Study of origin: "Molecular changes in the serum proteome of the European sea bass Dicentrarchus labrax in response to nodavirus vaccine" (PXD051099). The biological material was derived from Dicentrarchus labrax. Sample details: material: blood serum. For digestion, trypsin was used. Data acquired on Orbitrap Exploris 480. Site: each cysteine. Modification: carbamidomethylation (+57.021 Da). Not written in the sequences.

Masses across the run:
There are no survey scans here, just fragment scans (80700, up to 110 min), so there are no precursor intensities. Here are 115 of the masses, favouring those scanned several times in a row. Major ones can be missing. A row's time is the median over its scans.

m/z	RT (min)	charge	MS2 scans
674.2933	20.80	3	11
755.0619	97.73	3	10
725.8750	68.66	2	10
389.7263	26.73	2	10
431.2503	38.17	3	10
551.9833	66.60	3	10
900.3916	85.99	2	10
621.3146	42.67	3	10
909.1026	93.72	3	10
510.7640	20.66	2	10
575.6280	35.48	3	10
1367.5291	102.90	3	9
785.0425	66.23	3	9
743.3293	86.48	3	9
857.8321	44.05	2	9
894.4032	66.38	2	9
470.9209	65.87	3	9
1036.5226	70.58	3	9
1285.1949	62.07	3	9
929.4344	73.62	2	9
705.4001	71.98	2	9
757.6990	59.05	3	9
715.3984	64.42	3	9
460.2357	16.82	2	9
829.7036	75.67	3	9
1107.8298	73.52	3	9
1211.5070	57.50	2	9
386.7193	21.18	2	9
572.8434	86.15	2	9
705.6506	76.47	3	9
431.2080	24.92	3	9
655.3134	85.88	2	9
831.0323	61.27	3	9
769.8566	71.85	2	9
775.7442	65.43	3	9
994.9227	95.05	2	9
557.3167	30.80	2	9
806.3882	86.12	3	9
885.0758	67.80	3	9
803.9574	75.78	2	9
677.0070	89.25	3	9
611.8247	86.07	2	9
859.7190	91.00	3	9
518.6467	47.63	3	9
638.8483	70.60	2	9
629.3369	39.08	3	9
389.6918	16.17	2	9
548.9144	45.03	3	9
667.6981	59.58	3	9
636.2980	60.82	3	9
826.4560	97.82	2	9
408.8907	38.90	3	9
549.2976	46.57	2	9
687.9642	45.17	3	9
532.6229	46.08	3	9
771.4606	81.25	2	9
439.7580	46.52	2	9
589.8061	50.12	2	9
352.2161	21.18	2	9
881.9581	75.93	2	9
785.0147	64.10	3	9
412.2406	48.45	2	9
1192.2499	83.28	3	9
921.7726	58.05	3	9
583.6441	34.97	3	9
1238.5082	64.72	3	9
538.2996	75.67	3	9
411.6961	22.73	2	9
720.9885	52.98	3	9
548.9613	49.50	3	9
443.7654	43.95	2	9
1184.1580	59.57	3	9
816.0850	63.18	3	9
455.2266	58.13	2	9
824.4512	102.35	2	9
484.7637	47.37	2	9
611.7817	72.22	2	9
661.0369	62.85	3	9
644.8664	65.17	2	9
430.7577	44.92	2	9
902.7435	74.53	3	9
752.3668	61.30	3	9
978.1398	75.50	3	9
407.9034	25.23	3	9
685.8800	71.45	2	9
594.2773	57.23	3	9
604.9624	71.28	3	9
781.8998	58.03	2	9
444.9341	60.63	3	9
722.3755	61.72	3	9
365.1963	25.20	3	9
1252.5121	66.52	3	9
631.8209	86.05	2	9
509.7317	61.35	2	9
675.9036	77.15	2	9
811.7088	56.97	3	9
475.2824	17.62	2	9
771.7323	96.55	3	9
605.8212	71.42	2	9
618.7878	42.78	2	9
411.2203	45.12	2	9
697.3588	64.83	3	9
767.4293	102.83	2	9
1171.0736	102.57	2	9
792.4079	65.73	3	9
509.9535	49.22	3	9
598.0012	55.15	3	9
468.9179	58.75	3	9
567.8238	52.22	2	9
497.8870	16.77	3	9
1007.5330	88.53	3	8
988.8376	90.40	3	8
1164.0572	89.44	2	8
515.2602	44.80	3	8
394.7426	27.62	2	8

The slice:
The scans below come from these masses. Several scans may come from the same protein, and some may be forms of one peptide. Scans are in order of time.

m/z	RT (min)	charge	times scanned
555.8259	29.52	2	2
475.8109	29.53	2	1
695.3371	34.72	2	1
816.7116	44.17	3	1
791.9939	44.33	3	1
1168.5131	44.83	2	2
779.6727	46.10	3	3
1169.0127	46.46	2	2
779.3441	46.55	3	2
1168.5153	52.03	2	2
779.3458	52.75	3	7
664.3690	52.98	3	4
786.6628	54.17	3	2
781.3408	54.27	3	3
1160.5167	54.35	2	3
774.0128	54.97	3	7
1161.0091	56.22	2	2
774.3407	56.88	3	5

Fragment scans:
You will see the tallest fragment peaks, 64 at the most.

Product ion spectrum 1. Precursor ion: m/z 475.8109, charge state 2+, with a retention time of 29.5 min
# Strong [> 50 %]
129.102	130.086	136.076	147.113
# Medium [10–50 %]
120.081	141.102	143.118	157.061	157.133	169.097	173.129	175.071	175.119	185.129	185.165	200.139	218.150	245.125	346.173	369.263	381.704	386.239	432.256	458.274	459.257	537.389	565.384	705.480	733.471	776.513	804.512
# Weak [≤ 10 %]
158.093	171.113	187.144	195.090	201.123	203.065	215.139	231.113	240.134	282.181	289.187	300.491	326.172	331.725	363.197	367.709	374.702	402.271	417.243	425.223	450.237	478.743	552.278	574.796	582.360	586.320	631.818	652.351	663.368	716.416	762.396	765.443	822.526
Ranking: {"VIRPVPAAK": "99%"}
Source protein: Cystatin fetuin-B-type domain-containing protein (A0A8P4G3X5)
Identified fragments:
  147.113 y1
  218.150 y2
  289.187 y3
  386.239 y4
  582.360 y6
  369.263 b3
  565.384 b5
  331.725 b6²⁺
  733.471 b7
  804.512 b8
  129.102 y1-H2O
  130.086 y1-NH3
  200.139 y2-H2O
  201.123 y2-NH3
  185.165 a2
  537.389 a5
  705.480 a7
  776.513 a8
  240.134 internal PAA

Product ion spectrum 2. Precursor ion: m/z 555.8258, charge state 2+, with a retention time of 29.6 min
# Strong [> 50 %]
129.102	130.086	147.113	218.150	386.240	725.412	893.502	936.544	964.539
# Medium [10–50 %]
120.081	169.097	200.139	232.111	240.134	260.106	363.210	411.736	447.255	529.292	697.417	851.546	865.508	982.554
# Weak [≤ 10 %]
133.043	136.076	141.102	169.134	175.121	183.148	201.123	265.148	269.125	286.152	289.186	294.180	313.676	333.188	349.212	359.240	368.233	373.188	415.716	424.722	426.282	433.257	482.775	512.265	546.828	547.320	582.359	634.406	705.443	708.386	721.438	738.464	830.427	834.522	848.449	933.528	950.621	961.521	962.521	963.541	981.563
Relative to scan 1, the neutral mass is about 160.03 Da heavier. Shared peaks include that scan's y1, y2, y3, y4 and y6. Moved by the same mass, divided by the ion's charge: scan 1's b3 to 529.292 (b4 here), b5 to 725.412 (b6 here), b6²⁺ to 411.736 (b7²⁺ here), b7 to 893.502 (b8 here), b8 to 964.539 (b9 here).
Ranking: {"CVIRPVPAAK": "99%"}
Source protein: Cystatin fetuin-B-type domain-containing protein (A0A8P4G3X5)
Identified fragments:
  147.113 y1
  218.150 y2
  289.186 y3
  386.240 y4
  582.359 y6
  738.464 y7
  851.546 y8
  950.621 y9
  260.106 b2
  373.188 b3
  529.292 b4
  313.676 b5²⁺
  725.412 b6
  363.210 b6²⁺
  411.736 b7²⁺
  893.502 b8
  447.255 b8²⁺
  964.539 b9
  482.775 b9²⁺
  129.102 y1-H2O
  130.086 y1-NH3
  200.139 y2-H2O
  201.123 y2-NH3
  721.438 y7-NH3
  834.522 y8-NH3
  512.265 b4-NH3
  708.386 b6-NH3
  133.043 a1
  232.111 a2
  697.417 a6
  865.508 a8
  936.544 a9
  141.102 internal PA-CO
  169.097 internal PA
  240.134 internal PAA
  294.180 internal PVP

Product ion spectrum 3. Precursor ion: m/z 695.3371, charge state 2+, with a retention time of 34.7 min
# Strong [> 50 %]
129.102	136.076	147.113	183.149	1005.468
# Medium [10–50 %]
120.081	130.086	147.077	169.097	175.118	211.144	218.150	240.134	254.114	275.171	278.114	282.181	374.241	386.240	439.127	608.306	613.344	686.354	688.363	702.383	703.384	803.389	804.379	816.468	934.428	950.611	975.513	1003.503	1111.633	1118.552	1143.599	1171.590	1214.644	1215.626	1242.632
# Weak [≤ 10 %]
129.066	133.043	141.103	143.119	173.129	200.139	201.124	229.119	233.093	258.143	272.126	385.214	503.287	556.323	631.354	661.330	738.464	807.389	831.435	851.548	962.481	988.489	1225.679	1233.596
Ranking: {"SSPIAMDNAEVQK": "99%"}
Source protein: Cystatin fetuin-B-type domain-containing protein (A0A8P4G3X5)
Identified fragments:
  147.113 y1
  275.171 y2
  374.241 y3
  503.287 y4
  688.363 y6
  803.389 y7
  934.428 y8
  1005.468 y9
  1118.552 y10
  608.306 y11²⁺
  272.126 b3
  385.214 b4
  129.102 y1-H2O
  130.086 y1-NH3
  258.143 y2-NH3
  254.114 b3-H2O
  147.077 a2
  282.181 internal PIA

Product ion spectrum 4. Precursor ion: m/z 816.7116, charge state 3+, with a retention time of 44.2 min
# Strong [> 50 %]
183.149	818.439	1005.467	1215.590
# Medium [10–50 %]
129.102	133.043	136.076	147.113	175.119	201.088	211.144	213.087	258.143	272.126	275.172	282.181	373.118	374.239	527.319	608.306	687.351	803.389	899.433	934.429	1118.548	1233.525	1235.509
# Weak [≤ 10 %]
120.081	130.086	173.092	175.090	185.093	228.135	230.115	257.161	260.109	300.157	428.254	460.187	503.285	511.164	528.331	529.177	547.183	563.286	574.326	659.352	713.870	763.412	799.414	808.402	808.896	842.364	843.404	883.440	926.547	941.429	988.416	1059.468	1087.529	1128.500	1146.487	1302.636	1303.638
Relative to scan 3, the neutral mass is about 1058.45 Da heavier. The peaks in common include scan 3's y2, y3, y4, y7, y8, y9, y10 and y11²⁺.
Ranking: {"KVAEVCPDCSSPIAMDNAEVQK": "99%"}
Source protein: Cystatin fetuin-B-type domain-containing protein (A0A8P4G3X5)
Identified fragments:
  147.113 y1
  275.172 y2
  374.239 y3
  503.285 y4
  574.326 y5
  803.389 y7
  934.429 y8
  1005.467 y9
  1118.548 y10
  1215.590 y11
  608.306 y11²⁺
  1302.636 y12
  428.254 b4
  527.319 b5
  687.351 b6
  899.433 b8
  1059.468 b9
  1146.487 b10
  1233.525 b11
  129.102 y1-H2O
  130.086 y1-NH3
  257.161 y2-H2O
  258.143 y2-NH3
  211.144 b2-NH3
  282.181 b3-NH3
  659.352 a6
  173.092 internal AE-CO
  185.093 internal SP
  201.088 internal AE
  213.087 internal PD
  228.135 internal VQ
  260.109 internal VC
  272.126 internal SSP
  300.157 internal VAE
  373.118 internal CPD
  460.187 internal AEVC
  547.183 internal PDCSS
  133.043 imm(C(cam))
  1303.638 y12 M+1

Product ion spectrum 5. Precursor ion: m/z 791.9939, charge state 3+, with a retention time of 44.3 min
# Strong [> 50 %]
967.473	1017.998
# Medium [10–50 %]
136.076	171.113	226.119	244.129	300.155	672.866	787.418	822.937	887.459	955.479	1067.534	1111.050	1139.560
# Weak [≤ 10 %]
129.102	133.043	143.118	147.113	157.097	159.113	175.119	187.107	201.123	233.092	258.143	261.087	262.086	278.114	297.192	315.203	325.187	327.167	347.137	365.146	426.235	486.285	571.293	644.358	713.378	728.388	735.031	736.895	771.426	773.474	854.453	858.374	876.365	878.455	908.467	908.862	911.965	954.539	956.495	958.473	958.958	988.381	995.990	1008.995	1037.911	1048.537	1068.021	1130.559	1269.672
Ranking: {"VAEVCPDCSSPIAM[+15.9949]DNAEVQK, carrying a calcium ion in place of two protons (+37.947 Da) at an undetermined site": "30%"}
Source protein: Cystatin fetuin-B-type domain-containing protein (A0A8P4G3X5), if the peptide is right
Identified fragments:
  147.113 y1
  1037.911 y18²⁺
  171.113 b2
  300.155 b3
  129.102 y1-H2O
  258.143 y2-NH3
  143.118 a2
  133.043 imm(C(cam))

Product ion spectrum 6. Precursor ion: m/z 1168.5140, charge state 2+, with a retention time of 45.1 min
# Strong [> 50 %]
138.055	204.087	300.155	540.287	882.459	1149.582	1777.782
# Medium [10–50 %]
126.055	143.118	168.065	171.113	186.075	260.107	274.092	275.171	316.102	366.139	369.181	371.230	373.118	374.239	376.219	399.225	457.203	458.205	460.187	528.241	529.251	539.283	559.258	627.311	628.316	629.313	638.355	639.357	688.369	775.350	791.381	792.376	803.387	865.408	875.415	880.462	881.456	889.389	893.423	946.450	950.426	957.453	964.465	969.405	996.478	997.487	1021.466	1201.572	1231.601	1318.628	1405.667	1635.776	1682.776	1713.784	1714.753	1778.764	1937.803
Relative to scan 4, this peptide measures about 112.10 Da lighter. The peaks in common include that scan's y2, y3 and y7.
Ranking: {"VAEVCPDCSSPIAM[+15.9949]DNAEVQK": "99%"}
Source protein: Cystatin fetuin-B-type domain-containing protein (A0A8P4G3X5)
Identified fragments:
  275.171 y2
  374.239 y3
  688.369 y6
  803.387 y7
  950.426 y8
  1021.466 y9
  1231.601 y11
  1318.628 y12
  1405.667 y13
  1777.782 y16
  889.389 y16²⁺
  1937.803 y17
  969.405 y17²⁺
  171.113 b2
  300.155 b3
  399.225 b4
  559.258 b5
  1713.784 y16-CH4SO
  143.118 a2
  371.230 a4
  373.118 internal CPD
  460.187 internal AEVC

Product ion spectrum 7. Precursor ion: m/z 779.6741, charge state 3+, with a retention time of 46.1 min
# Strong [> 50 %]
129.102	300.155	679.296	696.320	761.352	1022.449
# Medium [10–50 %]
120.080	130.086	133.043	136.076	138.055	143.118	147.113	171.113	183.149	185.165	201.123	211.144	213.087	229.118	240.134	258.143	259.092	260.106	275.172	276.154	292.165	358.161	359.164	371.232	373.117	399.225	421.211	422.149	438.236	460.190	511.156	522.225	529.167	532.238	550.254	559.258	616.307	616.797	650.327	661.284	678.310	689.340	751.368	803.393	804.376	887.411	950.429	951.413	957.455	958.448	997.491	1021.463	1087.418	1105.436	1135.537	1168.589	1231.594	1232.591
Against scan 6, this peptide measures about 0.99 Da heavier. Shared peaks include scan 6's b2, b3, b4, b5 and y2. Moved by the same mass: that scan's y6 to 689.340, y7 to 804.376, y8 to 951.413, y9 to 1022.449, y11 to 1232.591.
Ranking: {"VAEVCPDCSSPIAM[+15.9949]DN[+0.9840]AEVQK": "70%", "VAEVCPDCSSPIAM[+15.9949]DNAEVQ[+0.9840]K": "25%"}
Positional isomers that this scan does not fully resolve.
Source protein: Cystatin fetuin-B-type domain-containing protein (A0A8P4G3X5)
Identified fragments, assuming the first:
  147.113 y1
  275.172 y2
  689.340 y6
  804.376 y7
  951.413 y8
  1022.449 y9
  1135.537 y10
  1232.591 y11
  616.797 y11²⁺
  171.113 b2
  300.155 b3
  399.225 b4
  559.258 b5
  1105.436 b10
  129.102 y1-H2O
  130.086 y1-NH3
  258.143 y2-NH3
  887.411 y8-CH4SO
  958.448 y9-CH4SO
  1168.589 y11-CH4SO
  1087.418 b10-H2O
  143.118 a2
  371.232 a4
  373.117 internal CPD
  460.190 internal AEVC
  133.043 imm(C(cam))

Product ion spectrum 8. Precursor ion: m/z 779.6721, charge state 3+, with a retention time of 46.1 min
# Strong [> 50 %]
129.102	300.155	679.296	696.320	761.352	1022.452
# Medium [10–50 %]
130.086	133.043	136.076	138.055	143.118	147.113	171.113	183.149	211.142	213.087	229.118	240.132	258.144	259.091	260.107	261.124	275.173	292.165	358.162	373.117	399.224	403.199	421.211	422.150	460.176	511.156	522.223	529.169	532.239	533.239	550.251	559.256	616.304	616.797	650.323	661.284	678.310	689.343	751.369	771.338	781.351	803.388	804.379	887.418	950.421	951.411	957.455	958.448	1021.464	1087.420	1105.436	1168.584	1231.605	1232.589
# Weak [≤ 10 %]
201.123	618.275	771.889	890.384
Against scan 6, this peptide measures about 0.98 Da heavier. Shared peaks include scan 6's b2, b3, b4, b5 and y2. Moved by the same mass: that scan's y6 to 689.343, y7 to 804.379, y8 to 951.411, y9 to 1022.452, y11 to 1232.589.
Ranking: {"VAEVCPDCSSPIAM[+15.9949]DN[+0.9840]AEVQK": "90%"}
Source protein: Cystatin fetuin-B-type domain-containing protein (A0A8P4G3X5)
Identified fragments:
  147.113 y1
  275.173 y2
  689.343 y6
  804.379 y7
  951.411 y8
  1022.452 y9
  1232.589 y11
  616.797 y11²⁺
  171.113 b2
  300.155 b3
  399.224 b4
  559.256 b5
  771.338 b7
  1105.436 b10
  129.102 y1-H2O
  130.086 y1-NH3
  258.144 y2-NH3
  887.418 y8-CH4SO
  958.448 y9-CH4SO
  1168.584 y11-CH4SO
  1087.420 b10-H2O
  143.118 a2
  373.117 internal CPD
  133.043 imm(C(cam))

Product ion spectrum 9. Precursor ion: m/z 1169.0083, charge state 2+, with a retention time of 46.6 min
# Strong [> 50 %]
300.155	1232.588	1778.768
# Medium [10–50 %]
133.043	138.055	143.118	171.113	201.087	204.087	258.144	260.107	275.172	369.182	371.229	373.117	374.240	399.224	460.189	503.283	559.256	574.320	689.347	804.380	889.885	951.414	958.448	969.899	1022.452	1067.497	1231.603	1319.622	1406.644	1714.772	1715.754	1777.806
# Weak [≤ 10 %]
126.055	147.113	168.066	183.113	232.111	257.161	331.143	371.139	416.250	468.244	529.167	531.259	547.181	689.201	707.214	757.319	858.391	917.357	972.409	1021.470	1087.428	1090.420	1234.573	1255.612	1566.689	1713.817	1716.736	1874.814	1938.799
The same neutral mass as scan 8, in a different charge state and at about the same time. The peaks in common include scan 8's b5, y1, y2, y6, y7, y8, y9 and y11.
Ranking: {"VAEVCPDCSSPIAM[+15.9949]DN[+0.9840]AEVQK": "99%"}
Source protein: Cystatin fetuin-B-type domain-containing protein (A0A8P4G3X5)
Identified fragments:
  147.113 y1
  275.172 y2
  374.240 y3
  503.283 y4
  574.320 y5
  689.347 y6
  804.380 y7
  951.414 y8
  1022.452 y9
  1232.588 y11
  1319.622 y12
  1406.644 y13
  1566.689 y14
  1778.768 y16
  889.885 y16²⁺
  1938.799 y17
  969.899 y17²⁺
  171.113 b2
  300.155 b3
  399.224 b4
  559.256 b5
  257.161 y2-H2O
  258.144 y2-NH3
  958.448 y9-CH4SO
  1255.612 y12-CH4SO
  1714.772 y16-CH4SO
  1087.428 b10-H2O
  143.118 a2
  371.229 a4
  531.259 a5
  201.087 internal AE
  232.111 internal VC-CO
  260.107 internal VC
  373.117 internal CPD
  460.189 internal AEVC
  547.181 internal PDCSS
  133.043 imm(C(cam))

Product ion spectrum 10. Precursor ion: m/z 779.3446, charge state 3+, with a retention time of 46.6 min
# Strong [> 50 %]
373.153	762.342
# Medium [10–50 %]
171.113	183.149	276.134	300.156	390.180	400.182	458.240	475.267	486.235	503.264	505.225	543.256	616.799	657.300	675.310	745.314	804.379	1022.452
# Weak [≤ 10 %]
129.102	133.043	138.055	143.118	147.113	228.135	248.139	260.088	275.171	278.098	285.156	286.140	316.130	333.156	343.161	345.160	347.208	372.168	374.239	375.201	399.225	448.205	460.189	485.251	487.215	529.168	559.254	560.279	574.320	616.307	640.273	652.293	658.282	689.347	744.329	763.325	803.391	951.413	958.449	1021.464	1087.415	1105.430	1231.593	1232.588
The same neutral mass as scan 6, at another charge, but 2 min later. Recurring here: scan 6's b3, b4, b5, y2, y3, y7, y9 and y11.
Ranking: {"VAEVCPDCSSPIAM[+15.9949]DNAEVQK": "98%"}
Source protein: Cystatin fetuin-B-type domain-containing protein (A0A8P4G3X5)
Identified fragments:
  147.113 y1
  275.171 y2
  374.239 y3
  574.320 y5
  803.391 y7
  1021.464 y9
  1231.593 y11
  616.307 y11²⁺
  171.113 b2
  300.156 b3
  399.225 b4
  559.254 b5
  1105.430 b10
  129.102 y1-H2O
  1087.415 b10-H2O
  143.118 a2
  133.043 imm(C(cam))

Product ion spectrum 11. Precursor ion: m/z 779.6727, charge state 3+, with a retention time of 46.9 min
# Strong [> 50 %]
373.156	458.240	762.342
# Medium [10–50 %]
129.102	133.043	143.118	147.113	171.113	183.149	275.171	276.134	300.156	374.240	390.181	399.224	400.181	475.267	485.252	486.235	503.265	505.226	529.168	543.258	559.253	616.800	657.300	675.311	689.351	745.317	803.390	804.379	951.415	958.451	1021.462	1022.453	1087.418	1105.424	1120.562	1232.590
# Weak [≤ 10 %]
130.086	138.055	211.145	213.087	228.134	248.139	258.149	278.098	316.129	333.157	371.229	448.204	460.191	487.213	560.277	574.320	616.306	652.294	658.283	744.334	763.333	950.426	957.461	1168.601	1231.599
Same precursor as scan 8. Recurring here: that scan's y1, y2, y6, y7, y8, y9, y11 and y11²⁺.
Ranking: {"VAEVCPDCSSPIAM[+15.9949]DN[+0.9840]AEVQK": "98%"}
Source protein: Cystatin fetuin-B-type domain-containing protein (A0A8P4G3X5)
Identified fragments:
  147.113 y1
  275.171 y2
  374.240 y3
  574.320 y5
  689.351 y6
  804.379 y7
  951.415 y8
  1022.453 y9
  1232.590 y11
  616.800 y11²⁺
  171.113 b2
  300.156 b3
  399.224 b4
  559.253 b5
  1105.424 b10
  129.102 y1-H2O
  130.086 y1-NH3
  258.149 y2-NH3
  958.451 y9-CH4SO
  1087.418 b10-H2O
  143.118 a2
  371.229 a4
  133.043 imm(C(cam))

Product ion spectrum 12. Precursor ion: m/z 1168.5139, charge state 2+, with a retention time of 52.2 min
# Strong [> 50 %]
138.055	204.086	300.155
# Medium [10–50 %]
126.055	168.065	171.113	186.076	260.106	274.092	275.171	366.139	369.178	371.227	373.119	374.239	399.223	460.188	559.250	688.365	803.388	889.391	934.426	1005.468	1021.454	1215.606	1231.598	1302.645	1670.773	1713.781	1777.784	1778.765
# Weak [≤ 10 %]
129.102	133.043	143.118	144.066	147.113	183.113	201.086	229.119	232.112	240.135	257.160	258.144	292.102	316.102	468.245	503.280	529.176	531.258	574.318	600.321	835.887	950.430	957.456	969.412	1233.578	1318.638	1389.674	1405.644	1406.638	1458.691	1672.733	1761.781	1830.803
The same precursor as scan 6, but 7 min later. Shared peaks include scan 6's y8, y9, y11, y12, y13, y16, y16²⁺ and y17²⁺.
Ranking: {"VAEVCPDCSSPIAM[+15.9949]DNAEVQK": "98%"}
Source protein: Cystatin fetuin-B-type domain-containing protein (A0A8P4G3X5)
Identified fragments:
  147.113 y1
  275.171 y2
  374.239 y3
  503.280 y4
  574.318 y5
  688.365 y6
  803.388 y7
  950.430 y8
  1021.454 y9
  1231.598 y11
  1318.638 y12
  1405.644 y13
  1777.784 y16
  889.391 y16²⁺
  969.412 y17²⁺
  171.113 b2
  300.155 b3
  399.223 b4
  559.250 b5
  129.102 y1-H2O
  257.160 y2-H2O
  258.144 y2-NH3
  1713.781 y16-CH4SO
  143.118 a2
  371.227 a4
  531.258 a5
  373.119 internal CPD
  460.188 internal AEVC
  133.043 imm(C(cam))
  1406.638 y13 M+1

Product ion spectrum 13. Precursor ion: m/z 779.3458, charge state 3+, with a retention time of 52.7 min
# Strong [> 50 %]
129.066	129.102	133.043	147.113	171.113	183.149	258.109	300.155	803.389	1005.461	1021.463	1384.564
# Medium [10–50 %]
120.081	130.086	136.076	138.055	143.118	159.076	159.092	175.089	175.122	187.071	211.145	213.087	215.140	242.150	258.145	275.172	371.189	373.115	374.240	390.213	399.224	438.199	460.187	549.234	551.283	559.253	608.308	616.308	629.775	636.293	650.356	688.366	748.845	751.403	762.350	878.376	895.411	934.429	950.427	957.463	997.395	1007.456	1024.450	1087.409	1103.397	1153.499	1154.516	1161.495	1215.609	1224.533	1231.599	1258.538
The same neutral mass as scan 6, at another charge, but 8 min later. Recurring here: scan 6's b5, y2, y3, y6, y7, y8, y9 and y11.
Ranking: {"VAEVCPDCSSPIAM[+15.9949]DNAEVQK": "99%"}
Source protein: Cystatin fetuin-B-type domain-containing protein (A0A8P4G3X5)
Identified fragments:
  147.113 y1
  275.172 y2
  374.240 y3
  688.366 y6
  803.389 y7
  950.427 y8
  1021.463 y9
  1231.599 y11
  616.308 y11²⁺
  171.113 b2
  300.155 b3
  399.224 b4
  559.253 b5
  129.102 y1-H2O
  130.086 y1-NH3
  258.145 y2-NH3
  957.463 y9-CH4SO
  1087.409 b10-H2O
  143.118 a2
  373.115 internal CPD
  460.187 internal AEVC
  133.043 imm(C(cam))

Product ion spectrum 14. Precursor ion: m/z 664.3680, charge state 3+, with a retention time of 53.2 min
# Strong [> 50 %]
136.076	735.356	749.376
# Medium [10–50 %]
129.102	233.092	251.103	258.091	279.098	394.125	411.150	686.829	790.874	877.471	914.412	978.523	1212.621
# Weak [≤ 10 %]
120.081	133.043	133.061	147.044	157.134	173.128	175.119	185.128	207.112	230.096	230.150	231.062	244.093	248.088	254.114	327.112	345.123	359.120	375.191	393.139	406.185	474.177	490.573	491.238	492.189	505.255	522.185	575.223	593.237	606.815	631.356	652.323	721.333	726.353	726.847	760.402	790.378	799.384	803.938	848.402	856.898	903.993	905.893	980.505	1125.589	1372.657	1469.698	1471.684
Ranking: {"ALSLSLEKFNKETGLANR": "90%"}
Source protein: Cystatin fetuin-B-type domain-containing protein (A0A8P4G3X5)
Identified fragments:
  175.119 y1
  631.356 y6
  760.402 y7
  803.938 y14²⁺
  903.993 y16²⁺
  185.128 b2
  157.134 a2
  120.081 imm(F)
Probable co-eluting peptide: YDDQPCSFTKPFVCAR/3 at m/z 664.30, with b2 279.098, b3 394.125, y4 505.255, b4 522.185, y5 652.323, y6 749.376, y7 877.471, y8 978.523, y9 1125.589, y10 1212.621, y11 1372.657

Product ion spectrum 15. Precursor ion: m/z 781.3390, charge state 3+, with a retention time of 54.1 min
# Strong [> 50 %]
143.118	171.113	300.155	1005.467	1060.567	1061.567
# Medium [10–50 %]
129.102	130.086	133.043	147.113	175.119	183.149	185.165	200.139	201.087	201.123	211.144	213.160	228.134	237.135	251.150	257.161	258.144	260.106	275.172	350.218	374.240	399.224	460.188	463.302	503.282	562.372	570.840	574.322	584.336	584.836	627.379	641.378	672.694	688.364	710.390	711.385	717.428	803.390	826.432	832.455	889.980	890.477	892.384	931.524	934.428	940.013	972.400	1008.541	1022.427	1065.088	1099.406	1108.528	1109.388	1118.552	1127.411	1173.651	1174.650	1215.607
Relative to scan 13, this peptide measures about 5.98 Da heavier. The peaks in common include that scan's b2, b3, b4, y1, y2, y3, y6 and y7.
Ranking: {"VAEVCPDCSSPIAMDNAEVQK + a sodium ion in place of a proton (+21.982 Da) (site open)": "90%"}
Source protein: Cystatin fetuin-B-type domain-containing protein (A0A8P4G3X5)
Identified fragments:
  147.113 y1
  275.172 y2
  374.240 y3
  503.282 y4
  574.322 y5
  688.364 y6
  803.390 y7
  934.428 y8
  1005.467 y9
  1118.552 y10
  1215.607 y11
  892.384 y16²⁺
  972.400 y17²⁺
  171.113 b2
  300.155 b3
  399.224 b4
  1127.411 b10
  129.102 y1-H2O
  130.086 y1-NH3
  257.161 y2-H2O
  258.144 y2-NH3
  143.118 a2
  183.149 internal PI-CO
  200.139 internal VQ-CO
  201.087 internal AE
  211.144 internal PI
  228.134 internal VQ
  260.106 internal VC
  460.188 internal AEVC
  133.043 imm(C(cam))

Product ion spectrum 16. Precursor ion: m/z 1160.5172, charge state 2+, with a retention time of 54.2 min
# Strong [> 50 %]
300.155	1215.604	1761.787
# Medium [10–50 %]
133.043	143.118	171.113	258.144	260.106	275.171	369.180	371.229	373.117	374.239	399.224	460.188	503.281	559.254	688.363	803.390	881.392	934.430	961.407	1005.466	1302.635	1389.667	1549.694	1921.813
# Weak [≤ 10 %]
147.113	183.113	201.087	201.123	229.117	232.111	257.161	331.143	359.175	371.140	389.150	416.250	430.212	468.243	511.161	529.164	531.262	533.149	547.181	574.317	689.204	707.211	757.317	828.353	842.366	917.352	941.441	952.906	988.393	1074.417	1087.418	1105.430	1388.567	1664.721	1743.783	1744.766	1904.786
Compared with scan 10, the neutral mass is about 15.99 Da lighter. Shared peaks include that scan's b4, b5, b10, y1, y2, y3, y5 and y7. Moved by the same mass: that scan's y9 to 1005.466, y11 to 1215.604.
Ranking: {"VAEVCPDCSSPIAMDNAEVQK": "99%"}
Source protein: Cystatin fetuin-B-type domain-containing protein (A0A8P4G3X5)
Identified fragments:
  147.113 y1
  275.171 y2
  374.239 y3
  503.281 y4
  574.317 y5
  688.363 y6
  803.390 y7
  934.430 y8
  1005.466 y9
  1215.604 y11
  1302.635 y12
  1389.667 y13
  1549.694 y14
  1664.721 y15
  1761.787 y16
  881.392 y16²⁺
  1921.813 y17
  961.407 y17²⁺
  171.113 b2
  300.155 b3
  399.224 b4
  559.254 b5
  1105.430 b10
  257.161 y2-H2O
  258.144 y2-NH3
  1744.766 y16-NH3
  1904.786 y17-NH3
  1087.418 b10-H2O
  143.118 a2
  371.229 a4
  531.262 a5
  201.087 internal AE
  201.123 internal EV-CO
  229.117 internal EV
  232.111 internal VC-CO
  260.106 internal VC
  371.140 internal EVC-H2O
  373.117 internal CPD
  389.150 internal EVC
  460.188 internal AEVC
  533.149 internal CPDC
  547.181 internal PDCSS
  133.043 imm(C(cam))

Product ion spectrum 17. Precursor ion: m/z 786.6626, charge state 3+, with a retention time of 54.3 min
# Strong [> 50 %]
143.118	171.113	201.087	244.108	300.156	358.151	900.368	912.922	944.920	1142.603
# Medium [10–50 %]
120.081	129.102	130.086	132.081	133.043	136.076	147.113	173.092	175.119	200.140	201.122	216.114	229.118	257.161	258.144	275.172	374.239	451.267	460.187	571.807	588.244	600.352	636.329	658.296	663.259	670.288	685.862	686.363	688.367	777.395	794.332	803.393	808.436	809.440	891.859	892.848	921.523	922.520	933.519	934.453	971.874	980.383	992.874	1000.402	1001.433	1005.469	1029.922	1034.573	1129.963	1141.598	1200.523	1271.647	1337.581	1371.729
Relative to scan 16, the neutral mass is about 37.95 Da heavier. Shared peaks include scan 16's b2, b3, y1, y2, y3, y6, y7 and y9. Shifted by that mass, divided by the ion's charge: that scan's y16²⁺ to 900.368, y17²⁺ to 980.383.
Ranking: {"VAEVCPDCSSPIAMDNAEVQK and a calcium ion in place of two protons (+37.947 Da), position not fixed by the fragments": "90%"}
Source protein: Cystatin fetuin-B-type domain-containing protein (A0A8P4G3X5)
Identified fragments:
  147.113 y1
  275.172 y2
  374.239 y3
  688.367 y6
  803.393 y7
  1005.469 y9
  900.368 y16²⁺
  980.383 y17²⁺
  1029.922 y18²⁺
  1129.963 y20²⁺
  171.113 b2
  300.156 b3
  129.102 y1-H2O
  130.086 y1-NH3
  257.161 y2-H2O
  258.144 y2-NH3
  891.859 y16-NH3²⁺
  971.874 y17-NH3²⁺
  143.118 a2
  460.187 internal AEVC
  133.043 imm(C(cam))

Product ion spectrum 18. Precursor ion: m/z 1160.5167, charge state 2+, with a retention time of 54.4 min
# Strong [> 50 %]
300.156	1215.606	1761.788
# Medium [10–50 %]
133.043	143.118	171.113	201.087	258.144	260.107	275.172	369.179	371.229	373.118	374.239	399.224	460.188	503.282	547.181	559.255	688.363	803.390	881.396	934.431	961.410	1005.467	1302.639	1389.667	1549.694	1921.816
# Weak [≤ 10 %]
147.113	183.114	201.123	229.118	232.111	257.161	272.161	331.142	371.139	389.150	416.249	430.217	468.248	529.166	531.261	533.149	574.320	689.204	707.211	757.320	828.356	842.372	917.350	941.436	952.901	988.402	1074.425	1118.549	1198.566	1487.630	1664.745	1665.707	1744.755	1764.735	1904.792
The same precursor as scan 16 and at about the same time. Shared peaks include that scan's y11, y12, y13, y14, y16, y16²⁺, y17 and y17²⁺.
Ranking: {"VAEVCPDCSSPIAMDNAEVQK": "99%"}
Source protein: Cystatin fetuin-B-type domain-containing protein (A0A8P4G3X5)
Identified fragments:
  147.113 y1
  275.172 y2
  374.239 y3
  503.282 y4
  574.320 y5
  688.363 y6
  803.390 y7
  934.431 y8
  1005.467 y9
  1118.549 y10
  1215.606 y11
  1302.639 y12
  1389.667 y13
  1549.694 y14
  1761.788 y16
  881.396 y16²⁺
  1921.816 y17
  961.410 y17²⁺
  171.113 b2
  300.156 b3
  399.224 b4
  559.255 b5
  257.161 y2-H2O
  258.144 y2-NH3
  1744.755 y16-NH3
  1904.792 y17-NH3
  952.901 y17-NH3²⁺
  143.118 a2
  272.161 a3
  371.229 a4
  531.261 a5
  201.087 internal AE
  201.123 internal EV-CO
  229.118 internal EV
  232.111 internal VC-CO
  260.107 internal VC
  371.139 internal EVC-H2O
  373.118 internal CPD
  389.150 internal EVC
  460.188 internal AEVC
  533.149 internal CPDC
  547.181 internal PDCSS
  133.043 imm(C(cam))

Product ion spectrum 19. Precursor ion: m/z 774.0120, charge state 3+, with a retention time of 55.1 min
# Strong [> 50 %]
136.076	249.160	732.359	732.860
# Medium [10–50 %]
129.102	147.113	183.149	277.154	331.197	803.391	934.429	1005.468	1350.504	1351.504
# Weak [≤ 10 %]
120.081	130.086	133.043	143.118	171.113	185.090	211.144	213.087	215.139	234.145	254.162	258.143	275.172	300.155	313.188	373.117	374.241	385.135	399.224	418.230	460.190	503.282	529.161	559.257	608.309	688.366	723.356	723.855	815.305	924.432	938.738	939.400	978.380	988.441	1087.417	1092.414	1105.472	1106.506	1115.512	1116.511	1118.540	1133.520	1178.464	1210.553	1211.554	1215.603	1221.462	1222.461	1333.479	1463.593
Same neutral mass as scan 18, in a different charge state. The peaks in common include scan 18's y3, y4, y6, y7, y8, y9, y10 and y11.
Ranking: {"VAEVCPDCSSPIAMDNAEVQK": "99%"}
Source protein: Cystatin fetuin-B-type domain-containing protein (A0A8P4G3X5)
Identified fragments:
  147.113 y1
  275.172 y2
  374.241 y3
  503.282 y4
  688.366 y6
  803.391 y7
  934.429 y8
  1005.468 y9
  1118.540 y10
  1215.603 y11
  608.309 y11²⁺
  171.113 b2
  300.155 b3
  399.224 b4
  559.257 b5
  129.102 y1-H2O
  130.086 y1-NH3
  258.143 y2-NH3
  988.441 y9-NH3
  1087.417 b10-H2O
  143.118 a2
  133.043 imm(C(cam))

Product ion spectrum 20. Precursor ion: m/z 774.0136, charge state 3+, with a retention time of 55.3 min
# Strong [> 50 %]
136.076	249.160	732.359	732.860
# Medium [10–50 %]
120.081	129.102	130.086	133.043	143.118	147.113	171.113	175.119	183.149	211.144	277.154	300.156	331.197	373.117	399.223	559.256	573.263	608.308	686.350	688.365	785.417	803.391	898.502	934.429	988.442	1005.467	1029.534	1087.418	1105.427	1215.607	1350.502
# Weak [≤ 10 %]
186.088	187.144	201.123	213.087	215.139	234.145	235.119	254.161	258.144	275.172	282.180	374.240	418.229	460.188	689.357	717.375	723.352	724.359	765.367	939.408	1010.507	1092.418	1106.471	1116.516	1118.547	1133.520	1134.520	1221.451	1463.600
Same neutral mass as scan 18, at another charge. Recurring here: scan 18's y2, y3, y6, y7, y8, y9, y10 and y11.
Ranking: {"VAEVCPDCSSPIAMDNAEVQK": "99%"}
Source protein: Cystatin fetuin-B-type domain-containing protein (A0A8P4G3X5)
Identified fragments:
  147.113 y1
  275.172 y2
  374.240 y3
  688.365 y6
  803.391 y7
  934.429 y8
  1005.467 y9
  1118.547 y10
  1215.607 y11
  608.308 y11²⁺
  171.113 b2
  300.156 b3
  399.223 b4
  559.256 b5
  1105.427 b10
  129.102 y1-H2O
  130.086 y1-NH3
  258.144 y2-NH3
  988.442 y9-NH3
  1087.418 b10-H2O
  143.118 a2
  282.180 internal PIA
  373.117 internal CPD
  460.188 internal AEVC
  133.043 imm(C(cam))

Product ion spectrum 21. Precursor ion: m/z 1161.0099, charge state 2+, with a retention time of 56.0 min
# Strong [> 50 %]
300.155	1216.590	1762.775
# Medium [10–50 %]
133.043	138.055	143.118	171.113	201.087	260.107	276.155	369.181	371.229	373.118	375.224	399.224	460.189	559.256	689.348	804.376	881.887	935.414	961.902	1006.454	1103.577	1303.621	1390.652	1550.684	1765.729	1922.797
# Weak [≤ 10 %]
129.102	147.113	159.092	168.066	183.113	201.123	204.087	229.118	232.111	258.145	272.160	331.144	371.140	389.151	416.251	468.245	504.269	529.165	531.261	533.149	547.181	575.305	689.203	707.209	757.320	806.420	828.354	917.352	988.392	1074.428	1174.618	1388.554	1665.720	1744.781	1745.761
Relative to scan 16, the neutral mass is about 0.99 Da heavier. Shared peaks include scan 16's b2, b3, b4, b5 and y1. Shifted by that mass: scan 16's y2 to 276.155, y3 to 375.224, y4 to 504.269, y5 to 575.305, y6 to 689.348.
Ranking: {"VAEVCPDCSSPIAMDNAEVQ[+0.9840]K": "99%"}
Source protein: Cystatin fetuin-B-type domain-containing protein (A0A8P4G3X5)
Identified fragments:
  147.113 y1
  276.155 y2
  375.224 y3
  504.269 y4
  575.305 y5
  689.348 y6
  804.376 y7
  935.414 y8
  1006.454 y9
  1216.590 y11
  1303.621 y12
  1390.652 y13
  1550.684 y14
  1665.720 y15
  1762.775 y16
  881.887 y16²⁺
  1922.797 y17
  961.902 y17²⁺
  171.113 b2
  300.155 b3
  399.224 b4
  559.256 b5
  129.102 y1-H2O
  258.145 y2-H2O
  143.118 a2
  272.160 a3
  371.229 a4
  531.261 a5
  201.087 internal AE
  201.123 internal EV-CO
  229.118 internal EV
  232.111 internal VC-CO
  260.107 internal VC
  371.140 internal EVC-H2O
  373.118 internal CPD
  389.151 internal EVC
  460.189 internal AEVC
  533.149 internal CPDC
  547.181 internal PDCSS
  133.043 imm(C(cam))

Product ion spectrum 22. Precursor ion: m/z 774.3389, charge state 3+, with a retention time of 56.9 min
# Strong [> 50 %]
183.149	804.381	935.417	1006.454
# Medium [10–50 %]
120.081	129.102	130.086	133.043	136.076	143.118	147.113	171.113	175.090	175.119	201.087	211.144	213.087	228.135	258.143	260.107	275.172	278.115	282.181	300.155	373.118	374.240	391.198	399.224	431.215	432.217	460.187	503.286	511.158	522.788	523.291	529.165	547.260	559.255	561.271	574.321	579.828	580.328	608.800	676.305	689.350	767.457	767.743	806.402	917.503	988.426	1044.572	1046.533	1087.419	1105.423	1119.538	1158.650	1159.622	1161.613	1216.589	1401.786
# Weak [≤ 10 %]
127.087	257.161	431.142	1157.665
The same neutral mass as scan 21, in a different charge state. A modification may sit on another residue here, which would move the fragments between the two sites. Shared peaks include scan 21's b4, b5, y1, y6, y7, y8, y9 and y11.
Ranking: {"VAEVCPDCSSPIAMDN[+0.9840]AEVQK": "99%"}
Source protein: Cystatin fetuin-B-type domain-containing protein (A0A8P4G3X5)
Identified fragments:
  147.113 y1
  275.172 y2
  374.240 y3
  503.286 y4
  574.321 y5
  689.350 y6
  804.381 y7
  935.417 y8
  1006.454 y9
  1119.538 y10
  1216.589 y11
  608.800 y11²⁺
  171.113 b2
  300.155 b3
  399.224 b4
  559.255 b5
  1105.423 b10
  129.102 y1-H2O
  130.086 y1-NH3
  257.161 y2-H2O
  258.143 y2-NH3
  1087.419 b10-H2O
  143.118 a2
  183.149 internal PI-CO
  201.087 internal AE
  211.144 internal PI
  213.087 internal PD
  228.135 internal VQ
  260.107 internal VC
  282.181 internal PIA
  373.118 internal CPD
  431.142 internal DN[+0.9840]AE
  460.187 internal AEVC
  133.043 imm(C(cam))

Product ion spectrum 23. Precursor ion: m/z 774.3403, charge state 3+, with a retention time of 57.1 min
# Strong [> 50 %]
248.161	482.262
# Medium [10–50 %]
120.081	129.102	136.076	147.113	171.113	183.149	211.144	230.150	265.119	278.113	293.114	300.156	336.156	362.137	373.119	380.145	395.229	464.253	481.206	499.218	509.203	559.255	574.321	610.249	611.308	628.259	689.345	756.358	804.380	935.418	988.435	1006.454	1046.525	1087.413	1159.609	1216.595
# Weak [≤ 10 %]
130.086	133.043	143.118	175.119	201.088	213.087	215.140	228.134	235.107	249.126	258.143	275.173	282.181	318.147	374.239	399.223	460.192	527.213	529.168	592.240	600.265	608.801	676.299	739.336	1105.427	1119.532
The same precursor as scan 22 and at about the same time. Recurring here: scan 22's y5, y6, y7, y8, y9, y10, y11 and y11²⁺.
Ranking: {"VAEVCPDCSSPIAMDN[+0.9840]AEVQK": "99%"}
Source protein: Cystatin fetuin-B-type domain-containing protein (A0A8P4G3X5)
Identified fragments:
  147.113 y1
  275.173 y2
  374.239 y3
  574.321 y5
  689.345 y6
  804.380 y7
  935.418 y8
  1006.454 y9
  1119.532 y10
  1216.595 y11
  608.801 y11²⁺
  171.113 b2
  300.156 b3
  399.223 b4
  559.255 b5
  1105.427 b10
  129.102 y1-H2O
  130.086 y1-NH3
  258.143 y2-NH3
  988.435 y9-H2O
  1087.413 b10-H2O
  143.118 a2
  282.181 internal PIA
  373.119 internal CPD
  133.043 imm(C(cam))

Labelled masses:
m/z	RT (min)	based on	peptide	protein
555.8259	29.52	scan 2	CVIRPVPAAK	Cystatin fetuin-B-type domain-containing protein (A0A8P4G3X5)
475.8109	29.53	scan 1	VIRPVPAAK	Cystatin fetuin-B-type domain-containing protein (A0A8P4G3X5)
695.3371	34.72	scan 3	SSPIAMDNAEVQK	Cystatin fetuin-B-type domain-containing protein (A0A8P4G3X5)
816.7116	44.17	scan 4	KVAEVCPDCSSPIAMDNAEVQK	Cystatin fetuin-B-type domain-containing protein (A0A8P4G3X5)
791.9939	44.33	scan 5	VAEVCPDCSSPIAM[+15.9949]DNAEVQK, carrying a calcium ion in place of two protons (+37.947 Da) at an undetermined site (only a guess)	Cystatin fetuin-B-type domain-containing protein (A0A8P4G3X5), if the peptide is right
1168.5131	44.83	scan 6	VAEVCPDCSSPIAM[+15.9949]DNAEVQK	Cystatin fetuin-B-type domain-containing protein (A0A8P4G3X5)
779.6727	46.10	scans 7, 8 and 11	VAEVCPDCSSPIAM[+15.9949]DN[+0.9840]AEVQK	Cystatin fetuin-B-type domain-containing protein (A0A8P4G3X5)
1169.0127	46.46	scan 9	VAEVCPDCSSPIAM[+15.9949]DN[+0.9840]AEVQK	Cystatin fetuin-B-type domain-containing protein (A0A8P4G3X5)
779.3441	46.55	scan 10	VAEVCPDCSSPIAM[+15.9949]DNAEVQK	Cystatin fetuin-B-type domain-containing protein (A0A8P4G3X5)
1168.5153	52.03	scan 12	VAEVCPDCSSPIAM[+15.9949]DNAEVQK	Cystatin fetuin-B-type domain-containing protein (A0A8P4G3X5)
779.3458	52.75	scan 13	VAEVCPDCSSPIAM[+15.9949]DNAEVQK	Cystatin fetuin-B-type domain-containing protein (A0A8P4G3X5)
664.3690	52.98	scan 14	ALSLSLEKFNKETGLANR	Cystatin fetuin-B-type domain-containing protein (A0A8P4G3X5)
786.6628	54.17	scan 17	VAEVCPDCSSPIAMDNAEVQK with a calcium ion in place of two protons (+37.947 Da) (unlocalised)	Cystatin fetuin-B-type domain-containing protein (A0A8P4G3X5)
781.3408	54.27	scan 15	VAEVCPDCSSPIAMDNAEVQK with a sodium ion in place of a proton (+21.982 Da); the site is not settled	Cystatin fetuin-B-type domain-containing protein (A0A8P4G3X5)
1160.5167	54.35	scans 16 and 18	VAEVCPDCSSPIAMDNAEVQK	Cystatin fetuin-B-type domain-containing protein (A0A8P4G3X5)
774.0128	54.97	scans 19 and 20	VAEVCPDCSSPIAMDNAEVQK	Cystatin fetuin-B-type domain-containing protein (A0A8P4G3X5)
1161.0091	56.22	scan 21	VAEVCPDCSSPIAMDNAEVQ[+0.9840]K	Cystatin fetuin-B-type domain-containing protein (A0A8P4G3X5)
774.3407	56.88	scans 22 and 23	VAEVCPDCSSPIAMDN[+0.9840]AEVQK	Cystatin fetuin-B-type domain-containing protein (A0A8P4G3X5)

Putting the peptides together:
- Scans 1, 2, 3, 4, 6, 7, 8, 9, 10, 11, 12, 13, 14, 15, 16, 17, 18, 19, 20, 21, 22 and 23: 6 peptides of Cystatin fetuin-B-type domain-containing protein (A0A8P4G3X5). These scans cover residues 135-183 of its 508 residues. Scan 5 may belong here too.